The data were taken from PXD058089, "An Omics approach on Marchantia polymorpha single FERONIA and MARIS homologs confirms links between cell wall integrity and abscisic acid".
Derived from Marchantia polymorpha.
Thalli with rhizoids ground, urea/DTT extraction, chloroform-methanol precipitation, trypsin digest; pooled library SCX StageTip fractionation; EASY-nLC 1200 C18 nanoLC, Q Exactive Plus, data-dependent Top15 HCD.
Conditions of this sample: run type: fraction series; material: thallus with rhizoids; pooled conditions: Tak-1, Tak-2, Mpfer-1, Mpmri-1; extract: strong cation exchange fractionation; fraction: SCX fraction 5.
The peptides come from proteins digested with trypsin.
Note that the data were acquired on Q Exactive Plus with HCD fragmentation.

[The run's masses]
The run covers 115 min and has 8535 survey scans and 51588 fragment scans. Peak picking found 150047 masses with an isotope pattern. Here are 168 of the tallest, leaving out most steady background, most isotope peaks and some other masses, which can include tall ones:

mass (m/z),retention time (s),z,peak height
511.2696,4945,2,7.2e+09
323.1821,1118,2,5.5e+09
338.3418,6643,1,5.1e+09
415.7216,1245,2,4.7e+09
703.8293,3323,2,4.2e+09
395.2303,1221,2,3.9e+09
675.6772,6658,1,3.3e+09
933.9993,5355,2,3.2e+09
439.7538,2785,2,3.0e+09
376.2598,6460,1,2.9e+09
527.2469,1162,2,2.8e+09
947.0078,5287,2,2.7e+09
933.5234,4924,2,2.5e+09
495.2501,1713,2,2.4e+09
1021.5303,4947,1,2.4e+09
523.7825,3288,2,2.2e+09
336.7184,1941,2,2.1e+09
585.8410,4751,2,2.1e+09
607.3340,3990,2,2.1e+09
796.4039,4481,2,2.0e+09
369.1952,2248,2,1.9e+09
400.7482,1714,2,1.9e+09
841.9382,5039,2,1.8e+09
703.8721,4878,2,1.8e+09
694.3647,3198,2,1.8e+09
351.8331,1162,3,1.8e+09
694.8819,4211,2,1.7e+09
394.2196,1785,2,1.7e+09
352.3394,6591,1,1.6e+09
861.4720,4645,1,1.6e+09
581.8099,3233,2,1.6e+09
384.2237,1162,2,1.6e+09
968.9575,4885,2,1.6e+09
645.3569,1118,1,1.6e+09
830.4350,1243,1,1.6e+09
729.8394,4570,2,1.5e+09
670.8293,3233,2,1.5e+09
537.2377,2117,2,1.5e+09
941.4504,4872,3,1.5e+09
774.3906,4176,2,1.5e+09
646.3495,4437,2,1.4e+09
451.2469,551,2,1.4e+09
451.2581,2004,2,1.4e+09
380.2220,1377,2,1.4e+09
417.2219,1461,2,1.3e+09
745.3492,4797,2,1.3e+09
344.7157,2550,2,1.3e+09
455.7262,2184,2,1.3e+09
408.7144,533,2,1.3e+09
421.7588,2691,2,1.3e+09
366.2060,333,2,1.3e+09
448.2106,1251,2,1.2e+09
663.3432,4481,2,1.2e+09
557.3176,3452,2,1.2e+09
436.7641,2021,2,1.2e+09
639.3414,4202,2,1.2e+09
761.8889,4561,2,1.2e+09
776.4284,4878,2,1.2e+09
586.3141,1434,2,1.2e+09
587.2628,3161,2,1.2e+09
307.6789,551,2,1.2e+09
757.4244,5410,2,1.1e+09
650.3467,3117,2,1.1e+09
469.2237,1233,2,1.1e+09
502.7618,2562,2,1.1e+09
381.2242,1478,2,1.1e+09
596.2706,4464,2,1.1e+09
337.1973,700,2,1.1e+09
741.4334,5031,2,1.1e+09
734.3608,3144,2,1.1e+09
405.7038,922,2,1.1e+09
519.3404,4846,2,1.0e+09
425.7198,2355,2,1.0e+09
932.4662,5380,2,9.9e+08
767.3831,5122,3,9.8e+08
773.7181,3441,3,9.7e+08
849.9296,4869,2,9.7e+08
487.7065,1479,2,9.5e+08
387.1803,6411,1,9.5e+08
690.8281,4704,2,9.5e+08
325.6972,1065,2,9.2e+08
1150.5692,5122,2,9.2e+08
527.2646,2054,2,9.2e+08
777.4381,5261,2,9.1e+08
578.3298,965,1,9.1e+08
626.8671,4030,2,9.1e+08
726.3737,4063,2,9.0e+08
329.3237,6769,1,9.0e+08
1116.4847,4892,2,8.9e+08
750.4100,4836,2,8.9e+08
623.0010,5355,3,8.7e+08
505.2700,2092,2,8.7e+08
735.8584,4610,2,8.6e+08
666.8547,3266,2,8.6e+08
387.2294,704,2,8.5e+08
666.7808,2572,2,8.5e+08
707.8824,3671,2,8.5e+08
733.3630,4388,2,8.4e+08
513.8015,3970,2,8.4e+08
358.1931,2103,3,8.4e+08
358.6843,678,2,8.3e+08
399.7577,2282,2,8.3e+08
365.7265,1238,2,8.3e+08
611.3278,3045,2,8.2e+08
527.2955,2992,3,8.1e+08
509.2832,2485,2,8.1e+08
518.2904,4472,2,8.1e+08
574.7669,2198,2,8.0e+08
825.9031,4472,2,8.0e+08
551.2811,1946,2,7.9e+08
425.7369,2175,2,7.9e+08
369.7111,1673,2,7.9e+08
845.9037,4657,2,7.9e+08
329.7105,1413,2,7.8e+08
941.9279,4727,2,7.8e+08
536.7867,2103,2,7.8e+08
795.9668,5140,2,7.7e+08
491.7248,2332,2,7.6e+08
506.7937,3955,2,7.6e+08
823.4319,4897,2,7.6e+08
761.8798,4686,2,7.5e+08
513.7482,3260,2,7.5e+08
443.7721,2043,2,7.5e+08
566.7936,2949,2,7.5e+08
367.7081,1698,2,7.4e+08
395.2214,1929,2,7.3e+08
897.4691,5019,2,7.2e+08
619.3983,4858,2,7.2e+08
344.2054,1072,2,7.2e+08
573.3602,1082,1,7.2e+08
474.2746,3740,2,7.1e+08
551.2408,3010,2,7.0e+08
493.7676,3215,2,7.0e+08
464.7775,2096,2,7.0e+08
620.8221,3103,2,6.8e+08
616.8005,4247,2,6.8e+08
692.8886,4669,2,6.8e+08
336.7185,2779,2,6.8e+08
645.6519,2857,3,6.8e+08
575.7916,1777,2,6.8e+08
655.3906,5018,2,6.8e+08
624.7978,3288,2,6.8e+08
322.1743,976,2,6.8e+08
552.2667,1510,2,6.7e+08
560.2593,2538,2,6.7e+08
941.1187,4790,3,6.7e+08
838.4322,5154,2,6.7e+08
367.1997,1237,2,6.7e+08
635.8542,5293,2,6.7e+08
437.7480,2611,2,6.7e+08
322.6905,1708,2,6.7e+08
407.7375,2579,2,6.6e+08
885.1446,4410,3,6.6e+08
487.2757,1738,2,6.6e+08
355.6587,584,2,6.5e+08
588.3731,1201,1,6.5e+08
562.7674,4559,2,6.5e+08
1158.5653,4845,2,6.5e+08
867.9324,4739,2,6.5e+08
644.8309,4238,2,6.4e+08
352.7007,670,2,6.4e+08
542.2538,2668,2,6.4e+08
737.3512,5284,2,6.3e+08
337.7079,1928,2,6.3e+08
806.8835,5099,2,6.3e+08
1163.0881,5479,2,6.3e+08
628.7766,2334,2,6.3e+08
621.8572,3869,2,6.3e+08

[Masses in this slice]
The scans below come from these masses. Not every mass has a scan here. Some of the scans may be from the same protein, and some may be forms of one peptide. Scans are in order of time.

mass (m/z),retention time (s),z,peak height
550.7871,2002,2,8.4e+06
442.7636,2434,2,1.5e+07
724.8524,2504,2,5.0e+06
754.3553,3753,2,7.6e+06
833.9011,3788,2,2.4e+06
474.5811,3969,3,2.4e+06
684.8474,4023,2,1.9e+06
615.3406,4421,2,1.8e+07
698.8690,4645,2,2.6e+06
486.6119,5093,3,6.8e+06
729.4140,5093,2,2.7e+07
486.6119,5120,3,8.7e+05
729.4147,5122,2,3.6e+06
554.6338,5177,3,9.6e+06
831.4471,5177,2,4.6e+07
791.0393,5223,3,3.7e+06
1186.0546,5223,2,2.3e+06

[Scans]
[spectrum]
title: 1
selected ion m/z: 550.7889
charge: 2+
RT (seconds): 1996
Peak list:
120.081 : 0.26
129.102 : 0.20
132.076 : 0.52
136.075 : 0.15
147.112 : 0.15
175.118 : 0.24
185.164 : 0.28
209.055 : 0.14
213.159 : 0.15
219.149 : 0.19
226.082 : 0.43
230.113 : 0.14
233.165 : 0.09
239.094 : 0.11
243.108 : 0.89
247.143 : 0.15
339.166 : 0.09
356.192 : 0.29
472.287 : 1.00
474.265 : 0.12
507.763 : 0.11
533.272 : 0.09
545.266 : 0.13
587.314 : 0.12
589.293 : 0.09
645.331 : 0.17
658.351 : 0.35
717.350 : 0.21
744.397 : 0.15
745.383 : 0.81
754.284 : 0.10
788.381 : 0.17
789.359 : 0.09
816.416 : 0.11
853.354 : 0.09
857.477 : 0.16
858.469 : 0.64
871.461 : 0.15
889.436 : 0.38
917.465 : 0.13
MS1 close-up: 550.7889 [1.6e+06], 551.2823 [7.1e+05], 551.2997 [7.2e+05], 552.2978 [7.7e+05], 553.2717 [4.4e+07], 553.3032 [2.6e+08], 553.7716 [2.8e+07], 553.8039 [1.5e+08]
Match: NQLSADPVTR
Estimated confidence: high
Protein: Photolyase/cryptochrome alpha/beta domain-containing protein (AXG93_473s1220, A0A176W3P9)
Annotated peaks: [(175.12, "y1"), (226.08, "b2-NH3"), (243.11, "b2"), (339.17, "b3-NH3"), (356.19, "b3"), (472.29, "y4"), (587.31, "y5"), (658.35, "y6"), (745.38, "y7"), (858.47, "y8")]
Probably co-isolated: SPTVQDVEAR (2+), giving y4 474.27, y5 589.29, y6 717.35, y7 816.42, y8 917.47

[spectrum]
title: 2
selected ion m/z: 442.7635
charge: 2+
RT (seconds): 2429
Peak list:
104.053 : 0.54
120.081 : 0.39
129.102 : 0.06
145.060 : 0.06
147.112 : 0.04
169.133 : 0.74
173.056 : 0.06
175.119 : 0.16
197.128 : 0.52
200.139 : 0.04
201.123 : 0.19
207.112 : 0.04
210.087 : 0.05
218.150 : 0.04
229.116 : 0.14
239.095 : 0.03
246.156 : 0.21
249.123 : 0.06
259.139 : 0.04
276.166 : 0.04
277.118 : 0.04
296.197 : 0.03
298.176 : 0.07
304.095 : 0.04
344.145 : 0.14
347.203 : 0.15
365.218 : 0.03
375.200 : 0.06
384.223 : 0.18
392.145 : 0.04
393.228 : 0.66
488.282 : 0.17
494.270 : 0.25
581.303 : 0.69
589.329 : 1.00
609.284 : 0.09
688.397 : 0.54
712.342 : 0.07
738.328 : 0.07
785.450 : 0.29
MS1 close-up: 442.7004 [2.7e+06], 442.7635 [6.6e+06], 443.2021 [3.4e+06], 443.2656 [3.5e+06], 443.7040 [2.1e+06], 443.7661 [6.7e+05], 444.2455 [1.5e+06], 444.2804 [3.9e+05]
Match: VPVTLEAR
Estimated confidence: high
Protein: PDZ domain-containing protein (AXG93_4280s1190, A0A176WLN3)
Annotated peaks: [(169.13, "a2"), (175.12, "y1"), (197.13, "b2"), (201.12, "VT internal"), (246.16, "y2"), (296.20, "b3"), (298.18, "PVT internal"), (375.20, "y3"), (384.22, "y7-H2O++"), (393.23, "y7++"), (488.28, "y4"), (589.33, "y5"), (688.40, "y6"), (785.45, "y7")]
Probably co-isolated: FEDEFAK (2+), giving y1 147.11, y2 218.15, b2 277.12, y3 365.22, b3 392.15, y5 609.28, y6 738.33

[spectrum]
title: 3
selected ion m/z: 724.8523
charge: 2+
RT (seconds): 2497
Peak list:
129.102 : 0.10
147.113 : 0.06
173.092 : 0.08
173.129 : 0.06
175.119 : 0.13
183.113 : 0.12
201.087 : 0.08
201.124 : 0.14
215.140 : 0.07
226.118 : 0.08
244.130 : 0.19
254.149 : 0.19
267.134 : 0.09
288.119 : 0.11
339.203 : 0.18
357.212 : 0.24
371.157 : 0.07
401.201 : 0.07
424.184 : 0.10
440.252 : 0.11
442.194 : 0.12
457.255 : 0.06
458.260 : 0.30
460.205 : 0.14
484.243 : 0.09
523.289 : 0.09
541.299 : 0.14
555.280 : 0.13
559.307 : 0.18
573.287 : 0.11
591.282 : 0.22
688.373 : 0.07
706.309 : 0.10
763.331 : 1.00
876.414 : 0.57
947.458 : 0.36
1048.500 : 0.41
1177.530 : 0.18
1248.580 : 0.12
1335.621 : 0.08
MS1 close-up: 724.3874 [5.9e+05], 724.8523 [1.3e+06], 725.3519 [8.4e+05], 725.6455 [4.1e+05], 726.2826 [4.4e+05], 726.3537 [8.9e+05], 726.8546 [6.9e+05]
Match: ISAETALGDQSNSR
Estimated confidence: high
Protein: Photolyase/cryptochrome alpha/beta domain-containing protein (AXG93_473s1220, A0A176W3P9)
Annotated peaks: [(173.09, "TA internal"), (173.13, "a2"), (175.12, "y1"), (183.11, "b2-H2O"), (201.09, "AE internal"), (201.12, "b2"), (254.15, "b3-H2O"), (288.12, "SAE internal"), (401.20, "b4"), (484.24, "b5-H2O"), (555.28, "b6-H2O"), (573.29, "b6"), (591.28, "y5"), (706.31, "y6"), (763.33, "y7"), (876.41, "y8"), (947.46, "y9"), (1048.50, "y10"), (1177.53, "y11"), (1248.58, "y12"), (1335.62, "y13")]

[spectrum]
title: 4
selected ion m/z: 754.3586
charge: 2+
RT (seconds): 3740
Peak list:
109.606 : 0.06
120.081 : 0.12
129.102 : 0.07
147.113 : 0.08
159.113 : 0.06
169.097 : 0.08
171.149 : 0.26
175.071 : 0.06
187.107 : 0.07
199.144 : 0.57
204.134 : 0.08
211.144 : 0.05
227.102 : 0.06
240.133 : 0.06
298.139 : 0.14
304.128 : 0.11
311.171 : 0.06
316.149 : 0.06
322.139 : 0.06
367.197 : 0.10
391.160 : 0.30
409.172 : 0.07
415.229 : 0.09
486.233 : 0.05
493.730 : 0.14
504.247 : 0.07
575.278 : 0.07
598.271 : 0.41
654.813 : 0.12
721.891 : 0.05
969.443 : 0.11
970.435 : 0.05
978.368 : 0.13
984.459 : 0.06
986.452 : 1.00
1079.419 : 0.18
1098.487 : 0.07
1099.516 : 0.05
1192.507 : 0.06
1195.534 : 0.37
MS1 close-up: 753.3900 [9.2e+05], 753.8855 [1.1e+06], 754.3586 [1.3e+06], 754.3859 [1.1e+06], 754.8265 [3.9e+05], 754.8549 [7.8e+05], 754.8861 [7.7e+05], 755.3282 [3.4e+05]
Match: SSFSIPQADAAEER
Estimated confidence: fairly high
Protein: Photolyase/cryptochrome alpha/beta domain-containing protein (AXG93_473s1220, A0A176W3P9)
Annotated peaks: [(120.08, "imm(F)"), (175.07, "b2"), (304.13, "b3-H2O"), (322.14, "b3"), (391.16, "b4-H2O"), (409.17, "b4"), (486.23, "y4-H2O"), (493.73, "y9++"), (575.28, "y5"), (986.45, "y9")]
Probably co-isolated: VVLPENYNYGPNK (2+), giving y1 147.11, b2 199.14, y4 415.23, y8 969.44, y9 1098.49, y10 1195.53

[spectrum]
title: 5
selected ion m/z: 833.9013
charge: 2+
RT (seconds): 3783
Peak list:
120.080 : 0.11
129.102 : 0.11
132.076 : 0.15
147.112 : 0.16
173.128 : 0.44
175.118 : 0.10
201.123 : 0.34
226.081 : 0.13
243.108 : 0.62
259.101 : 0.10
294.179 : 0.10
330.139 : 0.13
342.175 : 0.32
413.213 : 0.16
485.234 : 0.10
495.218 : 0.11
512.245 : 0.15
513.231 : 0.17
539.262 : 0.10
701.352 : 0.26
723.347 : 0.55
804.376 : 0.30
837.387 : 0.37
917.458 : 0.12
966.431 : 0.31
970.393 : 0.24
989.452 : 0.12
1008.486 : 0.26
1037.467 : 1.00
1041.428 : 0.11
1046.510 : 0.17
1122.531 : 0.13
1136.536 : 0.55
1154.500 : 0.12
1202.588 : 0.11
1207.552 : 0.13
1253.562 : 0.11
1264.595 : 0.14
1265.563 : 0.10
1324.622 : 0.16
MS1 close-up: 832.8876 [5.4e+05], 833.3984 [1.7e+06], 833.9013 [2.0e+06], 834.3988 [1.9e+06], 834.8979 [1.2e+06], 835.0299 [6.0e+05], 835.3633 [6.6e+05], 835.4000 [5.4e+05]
Match: SLSNGAVAENPSGGMFK with an M+1 precursor
Estimated confidence: high
Protein: Photolyase/cryptochrome alpha/beta domain-containing protein (AXG93_473s1220, A0A176W3P9)
Annotated peaks: [(120.08, "imm(F)"), (129.10, "y1-H2O"), (147.11, "y1"), (173.13, "a2"), (201.12, "b2"), (243.11, "NGA internal"), (259.10, "SNG internal"), (294.18, "y2"), (330.14, "SNGA internal"), (342.18, "NGAV internal"), (512.25, "b6-H2O"), (513.23, "b6-NH3"), (539.26, "y5"), (723.35, "y7"), (837.39, "y8"), (966.43, "y9"), (1037.47, "y10"), (1136.54, "y11"), (1264.60, "y13")]

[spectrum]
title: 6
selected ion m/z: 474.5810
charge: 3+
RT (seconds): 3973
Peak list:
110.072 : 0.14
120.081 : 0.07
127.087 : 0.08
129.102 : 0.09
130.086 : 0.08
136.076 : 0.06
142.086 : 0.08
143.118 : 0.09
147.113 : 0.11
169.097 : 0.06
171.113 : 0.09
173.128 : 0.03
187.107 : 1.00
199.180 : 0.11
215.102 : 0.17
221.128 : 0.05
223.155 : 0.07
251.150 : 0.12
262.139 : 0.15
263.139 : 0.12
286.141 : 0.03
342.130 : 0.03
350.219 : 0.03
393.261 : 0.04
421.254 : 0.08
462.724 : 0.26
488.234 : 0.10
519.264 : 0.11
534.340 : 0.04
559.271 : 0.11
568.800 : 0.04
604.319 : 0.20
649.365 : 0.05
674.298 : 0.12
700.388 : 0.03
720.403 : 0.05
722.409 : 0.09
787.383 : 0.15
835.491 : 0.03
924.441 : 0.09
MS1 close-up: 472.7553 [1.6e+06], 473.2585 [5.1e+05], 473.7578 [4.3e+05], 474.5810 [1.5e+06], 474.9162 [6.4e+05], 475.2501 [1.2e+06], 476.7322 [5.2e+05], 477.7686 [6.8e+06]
Match: DVAVLHIDAPEDK
Estimated confidence: high
Protein: PDZ domain-containing protein (AXG93_4280s1190, A0A176WLN3)
Annotated peaks: [(110.07, "imm(H)"), (129.10, "y1-H2O"), (130.09, "y1-NH3"), (143.12, "VA-CO internal"), (147.11, "y1"), (169.10, "AP internal"), (171.11, "VA internal"), (187.11, "a2"), (215.10, "b2"), (223.16, "LH-CO internal"), (251.15, "LH internal"), (262.14, "y2"), (286.14, "b3"), (342.13, "PED internal"), (350.22, "VLH internal"), (421.25, "AVLH internal"), (462.72, "y8++"), (488.23, "y4"), (519.26, "y9++"), (559.27, "y5"), (568.80, "y10++"), (604.32, "y11++"), (674.30, "y6"), (787.38, "y7"), (924.44, "y8")]

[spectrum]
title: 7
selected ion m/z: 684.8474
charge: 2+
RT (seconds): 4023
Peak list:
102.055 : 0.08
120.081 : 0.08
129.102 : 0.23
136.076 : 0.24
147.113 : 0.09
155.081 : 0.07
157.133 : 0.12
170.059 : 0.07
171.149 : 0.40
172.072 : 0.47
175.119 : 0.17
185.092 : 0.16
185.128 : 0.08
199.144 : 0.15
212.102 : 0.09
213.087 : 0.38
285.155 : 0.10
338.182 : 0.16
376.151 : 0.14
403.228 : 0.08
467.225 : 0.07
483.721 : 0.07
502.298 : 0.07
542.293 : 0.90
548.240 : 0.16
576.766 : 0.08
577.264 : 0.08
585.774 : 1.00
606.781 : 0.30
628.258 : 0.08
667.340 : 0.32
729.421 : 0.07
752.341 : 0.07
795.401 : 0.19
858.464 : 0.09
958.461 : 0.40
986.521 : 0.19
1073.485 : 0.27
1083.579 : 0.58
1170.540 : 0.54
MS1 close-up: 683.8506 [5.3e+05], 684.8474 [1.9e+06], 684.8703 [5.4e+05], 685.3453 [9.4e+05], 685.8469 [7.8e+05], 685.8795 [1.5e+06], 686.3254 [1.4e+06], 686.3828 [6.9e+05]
Match: VVPDYQSLEYR
Estimated confidence: fairly high
Protein: Photolyase/cryptochrome alpha/beta domain-containing protein (AXG93_473s1220, A0A176W3P9)
Annotated peaks: [(102.06, "imm(E)"), (136.08, "imm(Y)"), (171.15, "a2"), (175.12, "y1"), (185.09, "PD-CO internal"), (199.14, "b2"), (213.09, "PD internal"), (338.18, "y2"), (376.15, "PDY internal"), (467.23, "y3"), (576.77, "y9-H2O++"), (577.26, "y9-NH3++"), (585.77, "y9++"), (667.34, "y5"), (795.40, "y6"), (958.46, "y7"), (1073.49, "y8"), (1170.54, "y9")]

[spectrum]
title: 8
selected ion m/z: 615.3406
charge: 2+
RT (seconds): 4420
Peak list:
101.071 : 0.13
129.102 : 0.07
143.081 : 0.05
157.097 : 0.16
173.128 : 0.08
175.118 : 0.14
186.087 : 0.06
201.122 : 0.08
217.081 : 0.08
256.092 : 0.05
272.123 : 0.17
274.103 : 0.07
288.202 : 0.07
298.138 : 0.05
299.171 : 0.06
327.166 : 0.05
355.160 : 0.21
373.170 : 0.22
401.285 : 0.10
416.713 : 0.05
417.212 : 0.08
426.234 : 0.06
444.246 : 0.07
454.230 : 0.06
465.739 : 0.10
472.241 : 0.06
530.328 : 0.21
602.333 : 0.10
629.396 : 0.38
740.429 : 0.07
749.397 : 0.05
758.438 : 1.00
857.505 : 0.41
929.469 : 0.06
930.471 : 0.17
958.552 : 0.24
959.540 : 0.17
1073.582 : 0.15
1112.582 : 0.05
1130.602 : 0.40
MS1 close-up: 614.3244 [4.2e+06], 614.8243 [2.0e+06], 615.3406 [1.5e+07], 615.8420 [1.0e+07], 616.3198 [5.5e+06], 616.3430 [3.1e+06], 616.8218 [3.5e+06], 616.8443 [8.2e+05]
Match: VGDTVEVEILR
Estimated confidence: high
Protein: PDZ domain-containing protein (AXG93_4280s1190, A0A176WLN3)
Annotated peaks: [(129.10, "a2"), (157.10, "b2"), (173.13, "TV-CO internal"), (175.12, "y1"), (201.12, "TV internal"), (217.08, "DT internal"), (256.09, "GDT-H2O internal"), (272.12, "b3"), (274.10, "GDT internal"), (288.20, "y2"), (355.16, "b4-H2O"), (373.17, "b4"), (401.29, "y3"), (444.25, "a5"), (454.23, "b5-H2O"), (472.24, "b5"), (530.33, "y4"), (629.40, "y5"), (740.43, "y6-H2O"), (758.44, "y6"), (857.51, "y7"), (958.55, "y8"), (1073.58, "y9"), (1112.58, "y10-H2O"), (1130.60, "y10")]

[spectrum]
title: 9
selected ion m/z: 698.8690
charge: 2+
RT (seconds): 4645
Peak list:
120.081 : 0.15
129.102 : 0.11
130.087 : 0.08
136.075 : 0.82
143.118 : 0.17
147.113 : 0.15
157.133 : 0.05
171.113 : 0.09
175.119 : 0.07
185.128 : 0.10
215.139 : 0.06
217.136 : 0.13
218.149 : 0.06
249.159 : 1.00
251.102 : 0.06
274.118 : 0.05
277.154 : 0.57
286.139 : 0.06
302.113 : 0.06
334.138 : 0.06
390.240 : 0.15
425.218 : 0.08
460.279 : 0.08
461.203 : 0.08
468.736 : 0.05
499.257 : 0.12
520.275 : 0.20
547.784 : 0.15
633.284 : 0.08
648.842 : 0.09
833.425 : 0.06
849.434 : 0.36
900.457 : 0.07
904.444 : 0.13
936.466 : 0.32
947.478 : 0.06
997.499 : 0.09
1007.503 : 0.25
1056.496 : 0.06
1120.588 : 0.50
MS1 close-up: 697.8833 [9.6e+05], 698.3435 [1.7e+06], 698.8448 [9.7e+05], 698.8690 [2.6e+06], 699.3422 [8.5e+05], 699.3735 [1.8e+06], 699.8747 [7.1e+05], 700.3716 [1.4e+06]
Match: YILASPYEAIEK
Estimated confidence: high
Protein: Photolyase/cryptochrome alpha/beta domain-containing protein (AXG93_473s1220, A0A176W3P9)
Annotated peaks: [(129.10, "y1-H2O"), (130.09, "y1-NH3"), (136.08, "imm(Y)"), (147.11, "y1"), (157.13, "LA-CO internal"), (185.13, "LA internal"), (249.16, "a2"), (277.15, "b2"), (390.24, "b3"), (425.22, "y7++"), (460.28, "y4"), (461.20, "PYEA internal"), (468.74, "y8++"), (849.43, "y7"), (936.47, "y8"), (1007.50, "y9"), (1120.59, "y10")]

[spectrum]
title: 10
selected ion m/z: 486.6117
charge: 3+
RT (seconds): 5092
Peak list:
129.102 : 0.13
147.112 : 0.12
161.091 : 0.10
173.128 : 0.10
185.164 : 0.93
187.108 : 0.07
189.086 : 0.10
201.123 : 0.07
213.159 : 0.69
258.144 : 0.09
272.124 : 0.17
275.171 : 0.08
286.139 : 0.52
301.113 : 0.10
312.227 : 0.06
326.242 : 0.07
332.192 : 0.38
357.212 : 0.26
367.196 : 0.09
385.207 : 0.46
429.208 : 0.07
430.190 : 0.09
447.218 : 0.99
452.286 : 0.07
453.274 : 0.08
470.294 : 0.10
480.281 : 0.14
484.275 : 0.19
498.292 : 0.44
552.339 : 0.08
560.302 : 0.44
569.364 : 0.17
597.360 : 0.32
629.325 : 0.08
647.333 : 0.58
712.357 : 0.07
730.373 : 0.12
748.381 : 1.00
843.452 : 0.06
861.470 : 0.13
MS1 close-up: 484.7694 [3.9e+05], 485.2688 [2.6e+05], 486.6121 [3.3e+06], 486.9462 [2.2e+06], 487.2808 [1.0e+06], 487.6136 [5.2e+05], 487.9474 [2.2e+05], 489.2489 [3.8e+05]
Match: LVLGDVITSLN[+0.9840]GQK
Estimated confidence: high
Protein: PDZ domain-containing protein (AXG93_4280s1190, A0A176WLN3)
Annotated peaks: [(129.10, "y1-H2O"), (147.11, "y1"), (161.09, "TS-CO internal"), (173.13, "SL-CO internal"), (185.16, "a2"), (189.09, "TS internal"), (201.12, "SL internal"), (213.16, "b2"), (258.14, "y2-NH3"), (272.12, "GDV internal"), (275.17, "y2"), (286.14, "LGD internal"), (301.11, "N[+0.9840]GQ internal"), (326.24, "b3"), (332.19, "y3"), (385.21, "VLGD internal"), (429.21, "y4-H2O"), (430.19, "y4-NH3"), (447.22, "y4"), (470.29, "a5"), (480.28, "b5-H2O"), (498.29, "b5"), (560.30, "y5"), (569.36, "a6"), (597.36, "b6"), (629.33, "y6-H2O"), (647.33, "y6"), (730.37, "y7-H2O"), (748.38, "y7"), (843.45, "y8-H2O"), (861.47, "y8")]

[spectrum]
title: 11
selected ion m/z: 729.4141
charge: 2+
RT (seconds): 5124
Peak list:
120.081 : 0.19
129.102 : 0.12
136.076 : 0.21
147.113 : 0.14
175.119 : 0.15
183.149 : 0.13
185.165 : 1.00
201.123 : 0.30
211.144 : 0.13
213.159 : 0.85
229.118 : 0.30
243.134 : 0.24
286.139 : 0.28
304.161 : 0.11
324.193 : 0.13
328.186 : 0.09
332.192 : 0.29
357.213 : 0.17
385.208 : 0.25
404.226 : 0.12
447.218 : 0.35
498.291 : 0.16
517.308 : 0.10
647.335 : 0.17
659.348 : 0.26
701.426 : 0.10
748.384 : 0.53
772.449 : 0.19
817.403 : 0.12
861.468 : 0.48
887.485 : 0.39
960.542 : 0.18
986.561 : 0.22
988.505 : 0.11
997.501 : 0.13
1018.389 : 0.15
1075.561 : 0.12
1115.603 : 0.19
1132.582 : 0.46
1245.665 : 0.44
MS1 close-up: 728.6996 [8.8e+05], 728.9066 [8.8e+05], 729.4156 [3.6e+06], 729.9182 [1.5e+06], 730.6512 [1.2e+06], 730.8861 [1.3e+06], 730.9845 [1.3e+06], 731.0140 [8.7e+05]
Same neutral mass as scan 10, at another charge. Recurring here: that scan's b2, b5, y1, y3, y4, y6, y7 and y8.
Match: LVLGDVITSLN[+0.9840]GQK
Estimated confidence: high
Protein: PDZ domain-containing protein (AXG93_4280s1190, A0A176WLN3)
Annotated peaks: [(129.10, "y1-H2O"), (147.11, "y1"), (185.17, "a2"), (201.12, "SL internal"), (213.16, "b2"), (229.12, "LN[+0.9840] internal"), (286.14, "LGD internal"), (328.19, "DVI internal"), (332.19, "y3"), (385.21, "VLGD internal"), (447.22, "y4"), (498.29, "b5"), (647.34, "y6"), (748.38, "y7"), (861.47, "y8"), (960.54, "y9"), (1075.56, "y10"), (1132.58, "y11"), (1245.67, "y12")]

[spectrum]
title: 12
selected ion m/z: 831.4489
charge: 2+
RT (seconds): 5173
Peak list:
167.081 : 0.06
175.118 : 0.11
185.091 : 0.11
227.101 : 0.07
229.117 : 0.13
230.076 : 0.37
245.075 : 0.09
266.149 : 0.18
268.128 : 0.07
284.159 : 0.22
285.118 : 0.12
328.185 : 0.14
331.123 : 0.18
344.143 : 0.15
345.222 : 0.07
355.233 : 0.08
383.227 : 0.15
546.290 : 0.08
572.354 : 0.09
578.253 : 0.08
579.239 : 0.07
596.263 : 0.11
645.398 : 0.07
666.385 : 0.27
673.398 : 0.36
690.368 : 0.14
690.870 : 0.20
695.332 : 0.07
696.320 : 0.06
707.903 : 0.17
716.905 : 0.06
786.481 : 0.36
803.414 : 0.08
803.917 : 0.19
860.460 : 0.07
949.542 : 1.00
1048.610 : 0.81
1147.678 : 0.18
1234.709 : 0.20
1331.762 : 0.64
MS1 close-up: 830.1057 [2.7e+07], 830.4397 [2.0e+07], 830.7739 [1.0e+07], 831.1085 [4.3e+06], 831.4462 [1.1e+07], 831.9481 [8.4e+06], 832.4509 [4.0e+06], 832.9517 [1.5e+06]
Match: DNTPSVVYITNLAVR
Estimated confidence: high
Protein: PDZ domain-containing protein (AXG93_4280s1190, A0A176WLN3)
Annotated peaks: [(167.08, "PS-H2O internal"), (175.12, "y1"), (185.09, "PS internal"), (230.08, "b2"), (266.15, "PSV-H2O internal"), (284.16, "PSV internal"), (331.12, "b3"), (345.22, "y3"), (383.23, "PSVV internal"), (546.29, "PSVVY internal"), (572.35, "y5"), (596.26, "b6-H2O"), (666.39, "y12++"), (673.40, "y6"), (695.33, "b7-H2O"), (696.32, "b7-NH3"), (707.90, "y13-H2O++"), (716.91, "y13++"), (786.48, "y7"), (949.54, "y8"), (1048.61, "y9"), (1147.68, "y10"), (1234.71, "y11"), (1331.76, "y12")]

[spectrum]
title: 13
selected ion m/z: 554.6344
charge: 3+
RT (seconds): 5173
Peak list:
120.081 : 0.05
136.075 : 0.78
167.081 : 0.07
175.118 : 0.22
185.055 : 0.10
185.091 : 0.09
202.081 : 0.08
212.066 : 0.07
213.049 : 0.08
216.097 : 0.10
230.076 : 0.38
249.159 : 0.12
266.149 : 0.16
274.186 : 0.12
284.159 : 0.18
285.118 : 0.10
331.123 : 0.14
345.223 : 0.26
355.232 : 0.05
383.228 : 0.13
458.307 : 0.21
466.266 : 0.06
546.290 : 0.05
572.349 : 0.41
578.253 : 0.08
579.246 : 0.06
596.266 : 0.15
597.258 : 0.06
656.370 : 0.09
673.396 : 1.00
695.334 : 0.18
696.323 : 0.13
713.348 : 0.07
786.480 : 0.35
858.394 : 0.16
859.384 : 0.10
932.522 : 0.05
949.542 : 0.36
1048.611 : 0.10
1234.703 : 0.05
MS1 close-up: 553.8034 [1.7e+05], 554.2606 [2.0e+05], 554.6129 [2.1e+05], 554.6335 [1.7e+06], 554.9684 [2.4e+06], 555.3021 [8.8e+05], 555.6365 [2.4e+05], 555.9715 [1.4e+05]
The same neutral mass as scan 12, in a different charge state and at about the same time. The peaks in common include that scan's y1, y3, y5, y6, y7, y8, y9 and y11.
Match: DNTPSVVYITNLAVR
Estimated confidence: high
Protein: PDZ domain-containing protein (AXG93_4280s1190, A0A176WLN3)
Annotated peaks: [(136.08, "imm(Y)"), (167.08, "PS-H2O internal"), (175.12, "y1"), (185.09, "PS internal"), (202.08, "a2"), (212.07, "b2-H2O"), (213.05, "b2-NH3"), (216.10, "NT internal"), (230.08, "b2"), (266.15, "PSV-H2O internal"), (274.19, "y2"), (284.16, "PSV internal"), (331.12, "b3"), (345.22, "y3"), (383.23, "PSVV internal"), (458.31, "y4"), (466.27, "y8-H2O++"), (546.29, "PSVVY internal"), (572.35, "y5"), (596.27, "b6-H2O"), (656.37, "y6-NH3"), (673.40, "y6"), (695.33, "b7-H2O"), (696.32, "b7-NH3"), (713.35, "b7"), (786.48, "y7"), (858.39, "b8-H2O"), (859.38, "b8-NH3"), (932.52, "y8-NH3"), (949.54, "y8"), (1048.61, "y9"), (1234.70, "y11")]

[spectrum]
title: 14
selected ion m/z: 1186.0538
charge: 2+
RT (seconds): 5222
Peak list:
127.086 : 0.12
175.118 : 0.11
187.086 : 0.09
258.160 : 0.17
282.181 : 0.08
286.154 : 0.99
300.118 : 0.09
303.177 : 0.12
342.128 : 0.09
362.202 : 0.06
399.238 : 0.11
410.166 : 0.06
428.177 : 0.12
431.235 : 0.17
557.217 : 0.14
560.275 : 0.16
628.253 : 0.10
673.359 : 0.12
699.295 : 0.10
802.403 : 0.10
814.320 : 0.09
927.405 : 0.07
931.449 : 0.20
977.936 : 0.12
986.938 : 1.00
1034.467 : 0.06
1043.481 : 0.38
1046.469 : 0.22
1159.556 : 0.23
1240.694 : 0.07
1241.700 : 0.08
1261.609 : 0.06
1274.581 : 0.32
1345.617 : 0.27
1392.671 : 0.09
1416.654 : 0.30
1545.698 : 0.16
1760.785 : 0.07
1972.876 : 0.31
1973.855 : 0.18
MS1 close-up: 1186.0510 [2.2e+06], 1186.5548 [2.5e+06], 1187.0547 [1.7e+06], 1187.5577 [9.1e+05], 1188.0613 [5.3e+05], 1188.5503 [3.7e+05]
Match: VWLPDSQEAADLDEELEQQR
Estimated confidence: high
Protein: Photolyase/cryptochrome alpha/beta domain-containing protein (AXG93_473s1220, A0A176W3P9)
Annotated peaks: [(175.12, "y1"), (258.16, "a2"), (286.15, "b2"), (300.12, "PDS internal"), (303.18, "y2"), (399.24, "b3"), (428.18, "PDSQ internal"), (431.24, "y3"), (557.22, "PDSQE internal"), (560.28, "y4"), (628.25, "PDSQEA internal"), (673.36, "y5"), (802.40, "y6"), (931.45, "y7"), (977.94, "y17-H2O++"), (986.94, "y17++"), (1034.47, "y18-H2O++"), (1043.48, "y18++"), (1046.47, "y8"), (1159.56, "y9"), (1274.58, "y10"), (1345.62, "y11"), (1416.65, "y12"), (1545.70, "y13"), (1760.79, "y15"), (1972.88, "y17")]

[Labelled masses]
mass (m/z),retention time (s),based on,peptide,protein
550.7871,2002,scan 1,NQLSADPVTR,Photolyase/cryptochrome alpha/beta domain-containing protein (A0A176W3P9)
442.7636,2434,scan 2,VPVTLEAR,PDZ domain-containing protein (A0A176WLN3)
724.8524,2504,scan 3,ISAETALGDQSNSR,Photolyase/cryptochrome alpha/beta domain-containing protein (A0A176W3P9)
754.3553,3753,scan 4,SSFSIPQADAAEER,Photolyase/cryptochrome alpha/beta domain-containing protein (A0A176W3P9)
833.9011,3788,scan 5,SLSNGAVAENPSGGMFK with an M+1 precursor,Photolyase/cryptochrome alpha/beta domain-containing protein (A0A176W3P9)
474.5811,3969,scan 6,DVAVLHIDAPEDK,PDZ domain-containing protein (A0A176WLN3)
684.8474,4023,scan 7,VVPDYQSLEYR,Photolyase/cryptochrome alpha/beta domain-containing protein (A0A176W3P9)
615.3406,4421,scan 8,VGDTVEVEILR,PDZ domain-containing protein (A0A176WLN3)
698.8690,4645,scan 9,YILASPYEAIEK,Photolyase/cryptochrome alpha/beta domain-containing protein (A0A176W3P9)
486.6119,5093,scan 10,LVLGDVITSLN[+0.9840]GQK,PDZ domain-containing protein (A0A176WLN3)
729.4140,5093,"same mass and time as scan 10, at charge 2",LVLGDVITSLN[+0.9840]GQK,PDZ domain-containing protein (A0A176WLN3)
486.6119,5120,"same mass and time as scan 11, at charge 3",LVLGDVITSLN[+0.9840]GQK,PDZ domain-containing protein (A0A176WLN3)
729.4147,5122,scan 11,LVLGDVITSLN[+0.9840]GQK,PDZ domain-containing protein (A0A176WLN3)
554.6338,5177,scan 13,DNTPSVVYITNLAVR,PDZ domain-containing protein (A0A176WLN3)
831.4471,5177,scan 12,DNTPSVVYITNLAVR,PDZ domain-containing protein (A0A176WLN3)
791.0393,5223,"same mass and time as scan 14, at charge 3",VWLPDSQEAADLDEELEQQR,Photolyase/cryptochrome alpha/beta domain-containing protein (A0A176W3P9)
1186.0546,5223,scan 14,VWLPDSQEAADLDEELEQQR,Photolyase/cryptochrome alpha/beta domain-containing protein (A0A176W3P9)

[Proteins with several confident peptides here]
- Scans 1, 3, 4, 5, 7, 9 and 14: 7 peptides of Photolyase/cryptochrome alpha/beta domain-containing protein (AXG93_473s1220, A0A176W3P9). These scans cover residues 228-241, 243-259, 268-279, 540-550, 673-686 and 691-720 of its 729 residues.
- Scans 2, 6, 8, 10, 11, 12 and 13: 5 peptides of PDZ domain-containing protein (AXG93_4280s1190, A0A176WLN3). These scans cover residues 268-282, 344-356, 523-536, 552-562 and 569-576 of its 577 residues.